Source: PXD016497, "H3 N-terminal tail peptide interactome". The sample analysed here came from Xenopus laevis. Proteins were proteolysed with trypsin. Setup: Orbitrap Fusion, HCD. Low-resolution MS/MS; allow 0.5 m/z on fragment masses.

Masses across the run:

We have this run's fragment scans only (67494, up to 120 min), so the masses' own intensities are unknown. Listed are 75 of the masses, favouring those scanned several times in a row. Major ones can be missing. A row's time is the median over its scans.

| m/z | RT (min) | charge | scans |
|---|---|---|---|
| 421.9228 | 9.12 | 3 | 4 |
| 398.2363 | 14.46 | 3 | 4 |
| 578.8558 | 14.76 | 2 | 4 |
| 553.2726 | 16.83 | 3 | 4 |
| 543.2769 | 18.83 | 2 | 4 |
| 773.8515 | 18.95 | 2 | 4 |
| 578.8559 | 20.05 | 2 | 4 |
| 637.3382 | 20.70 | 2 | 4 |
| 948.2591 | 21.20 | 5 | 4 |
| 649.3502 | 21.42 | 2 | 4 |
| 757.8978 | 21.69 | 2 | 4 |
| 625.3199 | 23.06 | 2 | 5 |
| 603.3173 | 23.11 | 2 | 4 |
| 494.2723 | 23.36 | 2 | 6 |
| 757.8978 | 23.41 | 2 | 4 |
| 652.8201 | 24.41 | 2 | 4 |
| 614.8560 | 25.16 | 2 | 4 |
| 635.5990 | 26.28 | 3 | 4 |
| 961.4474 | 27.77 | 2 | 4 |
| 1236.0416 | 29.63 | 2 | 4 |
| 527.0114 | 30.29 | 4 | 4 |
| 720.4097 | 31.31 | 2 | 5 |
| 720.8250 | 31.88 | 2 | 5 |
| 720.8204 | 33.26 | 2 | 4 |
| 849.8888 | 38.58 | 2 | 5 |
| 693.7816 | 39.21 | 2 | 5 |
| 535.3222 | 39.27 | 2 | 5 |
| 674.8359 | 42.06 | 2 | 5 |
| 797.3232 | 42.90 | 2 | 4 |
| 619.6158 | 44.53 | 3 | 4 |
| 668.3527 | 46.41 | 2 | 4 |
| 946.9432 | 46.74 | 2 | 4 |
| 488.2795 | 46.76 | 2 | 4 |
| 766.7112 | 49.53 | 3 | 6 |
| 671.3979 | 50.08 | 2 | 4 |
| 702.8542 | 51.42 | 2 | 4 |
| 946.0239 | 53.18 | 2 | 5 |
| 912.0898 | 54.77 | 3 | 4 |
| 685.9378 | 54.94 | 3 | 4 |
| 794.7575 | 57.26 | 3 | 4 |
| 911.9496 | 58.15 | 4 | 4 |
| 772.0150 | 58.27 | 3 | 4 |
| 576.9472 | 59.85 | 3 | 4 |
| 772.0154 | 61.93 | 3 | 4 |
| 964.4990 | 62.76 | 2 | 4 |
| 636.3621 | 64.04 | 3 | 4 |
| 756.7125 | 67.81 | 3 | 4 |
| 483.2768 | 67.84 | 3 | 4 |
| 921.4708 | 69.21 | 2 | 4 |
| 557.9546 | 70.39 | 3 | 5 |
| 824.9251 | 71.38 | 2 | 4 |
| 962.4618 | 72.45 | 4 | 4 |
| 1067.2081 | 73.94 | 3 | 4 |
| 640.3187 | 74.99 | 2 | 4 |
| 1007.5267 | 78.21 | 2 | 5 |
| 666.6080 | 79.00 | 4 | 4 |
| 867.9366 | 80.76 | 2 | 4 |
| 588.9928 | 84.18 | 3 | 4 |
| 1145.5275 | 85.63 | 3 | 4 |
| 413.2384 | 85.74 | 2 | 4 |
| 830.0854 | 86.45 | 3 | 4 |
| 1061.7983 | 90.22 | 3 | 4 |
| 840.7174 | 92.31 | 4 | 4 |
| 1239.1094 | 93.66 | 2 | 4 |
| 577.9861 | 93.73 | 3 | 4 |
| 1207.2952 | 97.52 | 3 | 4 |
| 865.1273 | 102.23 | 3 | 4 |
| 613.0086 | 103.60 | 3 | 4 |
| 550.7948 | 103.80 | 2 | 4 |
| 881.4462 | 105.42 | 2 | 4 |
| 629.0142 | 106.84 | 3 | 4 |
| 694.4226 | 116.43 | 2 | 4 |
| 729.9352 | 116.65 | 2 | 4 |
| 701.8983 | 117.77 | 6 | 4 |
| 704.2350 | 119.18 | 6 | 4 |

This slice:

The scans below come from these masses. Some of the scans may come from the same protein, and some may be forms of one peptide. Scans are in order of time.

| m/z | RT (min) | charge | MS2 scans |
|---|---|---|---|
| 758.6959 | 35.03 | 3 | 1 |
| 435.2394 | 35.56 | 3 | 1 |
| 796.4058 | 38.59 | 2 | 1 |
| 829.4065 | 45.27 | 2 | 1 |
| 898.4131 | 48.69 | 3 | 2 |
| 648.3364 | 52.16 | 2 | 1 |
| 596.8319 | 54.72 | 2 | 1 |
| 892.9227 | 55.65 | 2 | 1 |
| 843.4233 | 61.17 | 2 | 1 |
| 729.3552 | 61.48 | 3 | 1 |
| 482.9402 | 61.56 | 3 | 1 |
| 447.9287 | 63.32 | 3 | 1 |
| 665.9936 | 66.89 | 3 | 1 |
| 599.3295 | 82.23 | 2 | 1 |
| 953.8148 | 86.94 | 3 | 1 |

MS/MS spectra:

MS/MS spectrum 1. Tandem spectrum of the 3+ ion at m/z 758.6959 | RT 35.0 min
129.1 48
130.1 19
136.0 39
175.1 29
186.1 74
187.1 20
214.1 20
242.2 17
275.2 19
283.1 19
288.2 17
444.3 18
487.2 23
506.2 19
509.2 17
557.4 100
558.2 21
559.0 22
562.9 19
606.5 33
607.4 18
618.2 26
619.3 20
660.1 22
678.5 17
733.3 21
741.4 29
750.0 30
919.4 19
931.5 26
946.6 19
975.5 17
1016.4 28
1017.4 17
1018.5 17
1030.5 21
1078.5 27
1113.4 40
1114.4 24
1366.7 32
Peak identities:
ion	m/z
y1	175.1
y4	487.2
y5	618.2
y6	733.3
y8	919.4
y9	1016.4
y10	1113.4
y10++	557.4
y11++	606.5
y13	1366.7
y19++	1030.5
b2	214.1
a2	186.1
a9	975.5
imm. Y	136.0
y9 13C	1017.4
y10 13C	1114.4
Shortlist:
1. NVTGQDYKPGVPPADDMPTNR selected as M+2 (secure)
Protein: Tryptophan--tRNA ligase, cytoplasmic (Q32N79)

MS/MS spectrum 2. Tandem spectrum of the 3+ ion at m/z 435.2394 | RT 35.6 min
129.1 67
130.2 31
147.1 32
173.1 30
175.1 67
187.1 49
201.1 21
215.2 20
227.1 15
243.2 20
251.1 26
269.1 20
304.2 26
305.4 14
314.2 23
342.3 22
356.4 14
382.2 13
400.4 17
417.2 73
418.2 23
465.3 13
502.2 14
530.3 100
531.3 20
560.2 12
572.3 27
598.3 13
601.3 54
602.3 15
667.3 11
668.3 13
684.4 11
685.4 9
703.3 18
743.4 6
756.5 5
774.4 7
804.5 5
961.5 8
Peak identities:
ion	m/z
y1	175.1
y2	304.2
y3	417.2
y4	530.3
y5	601.3
y8	961.5
b2	215.2
b5	572.3
b6	703.3
b7	774.4
b7-H2O	756.5
a2	187.1
y3 13C	418.2
y4 13C	531.3
y5 13C	602.3
Shortlist:
1. TLKDNMALLER (secure)
Protein: calcium-binding protein 39-like (cab39l.S, A0A1L8HAA3)

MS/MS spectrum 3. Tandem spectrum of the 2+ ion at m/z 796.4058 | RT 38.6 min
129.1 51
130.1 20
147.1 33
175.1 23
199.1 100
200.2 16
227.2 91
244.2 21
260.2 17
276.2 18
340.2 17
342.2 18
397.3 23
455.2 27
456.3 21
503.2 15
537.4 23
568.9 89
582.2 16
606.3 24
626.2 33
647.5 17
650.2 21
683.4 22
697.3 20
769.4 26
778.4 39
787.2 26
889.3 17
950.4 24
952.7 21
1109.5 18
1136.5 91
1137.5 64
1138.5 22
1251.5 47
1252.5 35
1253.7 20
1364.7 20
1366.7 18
Peak identities:
ion	m/z
y1	147.1
y5	606.3
y10	1136.5
y10++	568.9
y11	1251.5
y11++	626.2
y12	1364.7
b2	227.2
b3	340.2
b4	455.2
y1-H2O	129.1
a2	199.1
prec-H2O++	787.2
y10 13C	1137.5
y11 13C	1252.5
Shortlist:
1. LLIDPSSMQDKDTK selected as M+1 (probable)
Protein: a variant or close relative of Isoleucine--tRNA ligase, cytoplasmic (iars1.S, Q6P284)

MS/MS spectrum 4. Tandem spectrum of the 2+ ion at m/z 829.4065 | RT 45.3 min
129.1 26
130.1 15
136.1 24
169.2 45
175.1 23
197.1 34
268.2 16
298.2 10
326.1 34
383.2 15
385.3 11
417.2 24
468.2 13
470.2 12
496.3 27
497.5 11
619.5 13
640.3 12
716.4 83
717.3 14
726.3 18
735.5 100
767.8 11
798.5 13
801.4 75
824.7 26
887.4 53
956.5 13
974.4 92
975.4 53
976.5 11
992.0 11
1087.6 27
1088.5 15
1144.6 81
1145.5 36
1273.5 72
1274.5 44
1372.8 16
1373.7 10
Peak identities:
ion	m/z
y1	175.1
y3	417.2
y5	619.5
y6	716.4
y8	887.4
y9	974.4
y10	1087.6
y11	1144.6
y12	1273.5
y13	1372.8
y14++	735.5
b4	385.3
y9-H2O	956.5
y14-H2O++	726.3
b3-H2O	268.2
b5-H2O	496.3
b5-H2O 13C	497.5
y6 13C	717.3
y9 13C	975.4
y10 13C	1088.5
y11 13C	1145.5
y12 13C	1274.5
y13 13C	1373.7
Shortlist:
1. TSPVEGLSGNPSDLER (secure)
Protein: a variant or close relative of Calcium-transporting ATPase (atp2b1.L, A0A8J1MH84)

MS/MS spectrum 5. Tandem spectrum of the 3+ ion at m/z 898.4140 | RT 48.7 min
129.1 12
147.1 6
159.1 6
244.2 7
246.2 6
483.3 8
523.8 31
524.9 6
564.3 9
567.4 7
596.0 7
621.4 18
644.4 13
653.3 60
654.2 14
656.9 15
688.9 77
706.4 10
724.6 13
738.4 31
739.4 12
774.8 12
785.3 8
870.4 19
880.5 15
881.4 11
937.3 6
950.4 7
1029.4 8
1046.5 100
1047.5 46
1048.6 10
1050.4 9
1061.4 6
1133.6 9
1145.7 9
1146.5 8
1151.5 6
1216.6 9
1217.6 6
Peak identities: no ion series assigned
Shortlist: no confident match

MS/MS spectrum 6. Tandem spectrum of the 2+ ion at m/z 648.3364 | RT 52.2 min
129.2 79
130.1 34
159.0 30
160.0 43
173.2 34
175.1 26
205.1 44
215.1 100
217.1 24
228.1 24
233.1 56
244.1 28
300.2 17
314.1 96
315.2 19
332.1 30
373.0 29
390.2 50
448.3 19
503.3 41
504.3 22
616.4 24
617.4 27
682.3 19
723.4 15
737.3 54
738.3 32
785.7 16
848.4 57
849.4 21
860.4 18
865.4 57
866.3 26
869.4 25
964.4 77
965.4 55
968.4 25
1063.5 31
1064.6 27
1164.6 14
Peak identities:
ion	m/z
y3	390.2
y4	503.3
y6	737.3
y7	865.4
y8	964.4
y9	1063.5
y10	1164.6
b2	233.1
b3	332.1
y1-H2O	129.2
b2-H2O	215.1
b3-H2O	314.1
a2	205.1
y6 13C	738.3
y7 13C	866.3
y8 13C	965.4
Shortlist:
1. MTVVQSFINEK (favoured)
2. MTVVQSFLNEK (outside chance)
Protein: Calcium-transporting ATPase (atp2b1.L, A0A8J1MH84)

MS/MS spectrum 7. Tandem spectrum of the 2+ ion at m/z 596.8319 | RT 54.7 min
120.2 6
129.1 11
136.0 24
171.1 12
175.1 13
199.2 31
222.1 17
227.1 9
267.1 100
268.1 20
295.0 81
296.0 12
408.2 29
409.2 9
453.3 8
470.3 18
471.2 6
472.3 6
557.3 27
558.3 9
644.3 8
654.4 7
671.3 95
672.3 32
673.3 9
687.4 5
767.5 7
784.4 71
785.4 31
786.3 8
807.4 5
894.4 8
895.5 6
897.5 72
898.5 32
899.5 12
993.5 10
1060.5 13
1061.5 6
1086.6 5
Peak identities:
ion	m/z
y1	175.1
y4	470.3
y5	557.3
y6	671.3
y7	784.4
y8	897.5
y9	1060.5
b2	295.0
b3	408.2
y4-NH3	453.3
y6-NH3	654.4
y7-NH3	767.5
a2	267.1
imm. Y	136.0
b3 13C	409.2
y4 13C	471.2
y5 13C	558.3
y6 13C	672.3
y7 13C	785.4
y8 13C	898.5
y9 13C	1061.5
Shortlist:
1. MYLINSPVVR selected as M+1 (secure)
Protein: a variant or close relative of Isoleucine--tRNA ligase, cytoplasmic (iars1.S, Q6P284)

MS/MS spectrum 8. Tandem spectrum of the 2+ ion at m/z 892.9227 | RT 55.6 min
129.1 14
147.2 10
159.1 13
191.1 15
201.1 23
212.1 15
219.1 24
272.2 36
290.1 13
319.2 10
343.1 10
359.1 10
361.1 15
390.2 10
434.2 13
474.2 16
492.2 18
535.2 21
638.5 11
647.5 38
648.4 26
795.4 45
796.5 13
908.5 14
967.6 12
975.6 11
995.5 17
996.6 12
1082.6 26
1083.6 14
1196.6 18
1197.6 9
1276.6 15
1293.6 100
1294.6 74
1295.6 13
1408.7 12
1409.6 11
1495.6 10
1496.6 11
Peak identities:
ion	m/z
y1	147.2
y3	319.2
y4	434.2
y5	535.2
y6	648.4
y7	795.4
y8	908.5
y9	995.5
y10	1082.6
y11	1196.6
y12	1293.6
y12++	647.5
y13	1408.7
y14	1495.6
b2	219.1
b3	290.1
b5	492.2
y1-H2O	129.1
y12-NH3	1276.6
y12-H2O++	638.5
b3-H2O	272.2
b4-H2O	359.1
b5-H2O	474.2
a2	191.1
b2-H2O or y2-NH3	201.1
y7 13C	796.5
y9 13C	996.6
y10 13C	1083.6
y11 13C	1197.6
y12 13C	1294.6
y13 13C	1409.6
y14 13C	1496.6
Shortlist:
1. MSASDPNSSIFLTDTAK (secure)
Protein: Tryptophan--tRNA ligase, cytoplasmic (Q32N79)

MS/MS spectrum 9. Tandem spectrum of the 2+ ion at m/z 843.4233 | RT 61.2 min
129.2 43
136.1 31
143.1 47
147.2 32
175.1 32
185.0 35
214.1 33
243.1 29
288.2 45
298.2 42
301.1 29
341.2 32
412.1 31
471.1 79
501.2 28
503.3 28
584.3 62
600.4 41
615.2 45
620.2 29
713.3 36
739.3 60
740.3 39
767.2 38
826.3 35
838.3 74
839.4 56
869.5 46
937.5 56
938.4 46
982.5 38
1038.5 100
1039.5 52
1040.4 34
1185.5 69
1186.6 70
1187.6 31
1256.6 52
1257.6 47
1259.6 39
Peak identities:
ion	m/z
y1	147.2
y6	739.3
y7	838.3
y8	937.5
y9	1038.5
y10	1185.5
y11	1256.6
b2	143.1
b3	214.1
b4	301.1
b6	501.2
b5-H2O	412.1
b13-H2O	1259.6
a7 or y5-H2O	620.2
imm. Y	136.1
y9 13C	1039.5
y11 13C	1257.6
Shortlist:
1. AAASEAFTVVTDNYVK (secure)
Protein: a variant or close relative of Isoleucine--tRNA ligase, cytoplasmic (iars1.S, Q6P284)

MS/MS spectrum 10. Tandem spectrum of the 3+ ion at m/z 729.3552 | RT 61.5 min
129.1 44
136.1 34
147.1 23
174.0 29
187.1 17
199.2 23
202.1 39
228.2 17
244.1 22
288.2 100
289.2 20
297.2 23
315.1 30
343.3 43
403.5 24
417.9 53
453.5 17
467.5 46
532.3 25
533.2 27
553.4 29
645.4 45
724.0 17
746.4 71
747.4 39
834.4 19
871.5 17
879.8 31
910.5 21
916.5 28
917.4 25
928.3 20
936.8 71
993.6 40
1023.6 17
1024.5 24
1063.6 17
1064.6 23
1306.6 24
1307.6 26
Peak identities:
ion	m/z
y2	288.2
y4	532.3
y5	645.4
y6	746.4
y8	916.5
y9	1063.6
y12	1306.6
y16++	879.8
y17++	936.8
b2	202.1
b3	315.1
b3-H2O	297.2
b11-H2O++	553.4
a2	174.0
y6 13C	747.4
Shortlist:
1. NSLNEANHGGEFGITLEDLR (secure)
Protein: Calcium-transporting ATPase (atp2b1.L, A0A8J1MH84)

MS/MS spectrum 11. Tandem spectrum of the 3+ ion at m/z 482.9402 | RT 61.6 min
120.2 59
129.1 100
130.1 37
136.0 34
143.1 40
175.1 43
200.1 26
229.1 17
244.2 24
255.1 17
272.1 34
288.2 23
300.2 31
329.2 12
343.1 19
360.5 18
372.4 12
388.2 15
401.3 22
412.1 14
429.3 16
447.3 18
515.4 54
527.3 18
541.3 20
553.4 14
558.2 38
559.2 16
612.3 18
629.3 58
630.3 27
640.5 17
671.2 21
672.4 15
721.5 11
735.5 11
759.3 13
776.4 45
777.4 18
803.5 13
Peak identities:
ion	m/z
y1	175.1
y2	288.2
y3	401.3
y4	515.4
y5	629.3
y6	776.4
b2	244.2
b3	343.1
b5	558.2
b6	671.2
y5-NH3	612.3
y6-NH3	759.3
imm. F	120.2
b5 13C	559.2
y5 13C	630.3
y6 13C	777.4
Shortlist:
1. KDVSQIFNNILR (secure)
Protein: calcium-binding protein 39-like (cab39l.S, A0A1L8HAA3)

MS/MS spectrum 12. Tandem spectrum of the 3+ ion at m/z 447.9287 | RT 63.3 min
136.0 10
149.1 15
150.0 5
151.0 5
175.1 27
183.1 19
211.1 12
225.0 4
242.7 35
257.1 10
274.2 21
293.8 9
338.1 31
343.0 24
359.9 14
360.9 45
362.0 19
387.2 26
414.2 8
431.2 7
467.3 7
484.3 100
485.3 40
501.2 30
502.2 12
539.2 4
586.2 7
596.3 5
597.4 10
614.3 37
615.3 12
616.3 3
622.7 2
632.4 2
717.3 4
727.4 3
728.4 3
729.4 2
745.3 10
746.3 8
Peak identities:
ion	m/z
y1	175.1
y2	274.2
y3	387.2
y4	484.3
y4++	242.7
y5	597.4
b3	338.1
b4	501.2
b5	614.3
b6	745.3
y2-NH3	257.1
y4-NH3	467.3
b2-H2O	183.1
b5-H2O	596.3
b6-H2O	727.4
imm. Y	136.0
y4 13C	485.3
b4 13C	502.2
b5 13C	615.3
Shortlist:
1. SIHYLMLPIVR (secure)
Protein: a variant or close relative of Isoleucine--tRNA ligase, cytoplasmic (iars1.S, Q6P284)

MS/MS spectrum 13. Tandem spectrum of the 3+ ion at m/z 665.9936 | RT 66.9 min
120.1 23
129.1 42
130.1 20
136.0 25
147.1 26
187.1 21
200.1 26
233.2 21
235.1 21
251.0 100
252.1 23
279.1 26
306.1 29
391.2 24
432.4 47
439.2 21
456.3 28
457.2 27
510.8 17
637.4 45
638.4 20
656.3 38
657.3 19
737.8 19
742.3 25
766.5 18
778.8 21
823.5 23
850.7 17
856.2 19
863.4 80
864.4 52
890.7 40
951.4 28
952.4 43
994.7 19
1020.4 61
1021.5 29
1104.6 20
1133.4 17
Peak identities:
ion	m/z
y1	147.1
y5	637.4
y6	766.5
y7	863.4
y7++	432.4
y12++	737.8
b2	279.1
b8	1020.4
b8++	510.8
b9	1133.4
y1-H2O	129.1
y14-H2O++	850.7
a2	251.0
imm. F	120.1
imm. Y	136.0
y5 13C	638.4
y7 13C	864.4
b8 13C	1021.5
Shortlist:
1. DYQDVRNEIPEETLFK (probable)
Protein: Calcium-transporting ATPase (atp2b1.L, A0A8J1MH84)

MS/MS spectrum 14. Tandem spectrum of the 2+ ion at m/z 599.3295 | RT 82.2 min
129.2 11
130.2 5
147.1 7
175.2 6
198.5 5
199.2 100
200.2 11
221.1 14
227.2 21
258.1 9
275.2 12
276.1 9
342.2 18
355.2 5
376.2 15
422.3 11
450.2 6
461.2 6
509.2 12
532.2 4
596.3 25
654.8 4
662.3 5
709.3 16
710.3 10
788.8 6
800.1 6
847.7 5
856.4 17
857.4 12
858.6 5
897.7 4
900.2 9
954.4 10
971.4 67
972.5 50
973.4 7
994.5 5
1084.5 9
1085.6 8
Peak identities:
ion	m/z
y1	147.1
y2	275.2
y3	422.3
y4	509.2
y5	596.3
y6	709.3
y6++	355.2
y7	856.4
y8	971.4
y9	1084.5
b2	227.2
b3	342.2
y2-NH3	258.1
y8-NH3	954.4
a2	199.2
a4	461.2
y8 13C	972.5
Shortlist:
1. LIDFLSSFQK (secure)
Protein: calcium-binding protein 39-like (cab39l.S, A0A1L8HAA3)

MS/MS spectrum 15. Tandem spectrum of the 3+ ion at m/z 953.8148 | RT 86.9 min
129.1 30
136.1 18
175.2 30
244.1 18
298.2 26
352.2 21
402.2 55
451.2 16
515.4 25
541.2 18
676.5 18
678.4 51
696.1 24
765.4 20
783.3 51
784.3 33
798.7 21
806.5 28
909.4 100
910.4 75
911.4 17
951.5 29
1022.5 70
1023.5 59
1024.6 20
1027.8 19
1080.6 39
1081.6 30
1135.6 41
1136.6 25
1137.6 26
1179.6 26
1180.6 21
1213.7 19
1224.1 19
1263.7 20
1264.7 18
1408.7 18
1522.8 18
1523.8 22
Peak identities:
ion	m/z
y1	175.2
y3	402.2
y4	515.4
y5	678.4
y6	806.5
y7	909.4
y8	1022.5
y9	1135.6
y10	1263.7
y13	1522.8
b3	352.2
b4	451.2
b8	783.3
b10	951.5
b11	1080.6
b11++	541.2
b12	1179.6
b17++	798.7
b21++	1027.8
b8-H2O	765.4
imm. Y	136.1
b8 13C	784.3
y7 13C	910.4
b11 13C	1081.6
y9 13C	1136.6
b12 13C	1180.6
y10 13C	1264.7
Shortlist:
1. TLHVSSASPAEVSADGSQLLCQYINLR (secure)
Protein: a variant or close relative of Isoleucine--tRNA ligase, cytoplasmic (iars1.S, Q6P284)

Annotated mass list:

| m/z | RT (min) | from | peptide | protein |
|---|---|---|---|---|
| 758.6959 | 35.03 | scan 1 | NVTGQDYKPGVPPADDMPTNR selected as M+2 | Tryptophan--tRNA ligase, cytoplasmic (Q32N79) |
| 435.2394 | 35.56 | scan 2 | TLKDNMALLER | cab39l.S |
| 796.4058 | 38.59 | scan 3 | LLIDPSSMQDKDTK selected as M+1 | a variant or close relative of iars1.S |
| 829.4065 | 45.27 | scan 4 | TSPVEGLSGNPSDLER | a variant or close relative of atp2b1.L |
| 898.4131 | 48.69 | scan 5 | unlabelled | - |
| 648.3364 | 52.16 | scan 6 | MTVVQSFINEK (I or L uncertain) | atp2b1.L |
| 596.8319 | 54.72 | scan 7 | MYLINSPVVR selected as M+1 | a variant or close relative of iars1.S |
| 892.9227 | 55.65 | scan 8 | MSASDPNSSIFLTDTAK | Tryptophan--tRNA ligase, cytoplasmic (Q32N79) |
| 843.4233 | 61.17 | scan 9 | AAASEAFTVVTDNYVK | a variant or close relative of iars1.S |
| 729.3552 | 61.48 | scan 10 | NSLNEANHGGEFGITLEDLR | atp2b1.L |
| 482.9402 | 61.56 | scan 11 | KDVSQIFNNILR | cab39l.S |
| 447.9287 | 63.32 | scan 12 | SIHYLMLPIVR | a variant or close relative of iars1.S |
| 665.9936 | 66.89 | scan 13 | DYQDVRNEIPEETLFK | atp2b1.L |
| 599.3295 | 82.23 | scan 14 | LIDFLSSFQK | cab39l.S |
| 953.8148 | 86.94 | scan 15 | TLHVSSASPAEVSADGSQLLCQYINLR | a variant or close relative of iars1.S |

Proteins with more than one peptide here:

- Scans 1 and 8: 2 peptides of Tryptophan--tRNA ligase, cytoplasmic (Q32N79). These scans cover residues 57-77 and 355-371 of its 475 residues.
- Scans 2, 11 and 14: 3 peptides of calcium-binding protein 39-like (cab39l.S, A0A1L8HAA3). These scans cover residues 20-30, 95-106 and 301-310 of its 337 residues.
- Scans 3, 7, 9, 12 and 15: 5 peptides of Isoleucine--tRNA ligase, cytoplasmic (iars1.S, Q6P284) or of its close relatives.
- Scans 4, 6, 10 and 13: 4 peptides of Calcium-transporting ATPase (atp2b1.L, A0A8J1MH84) or of its close relatives.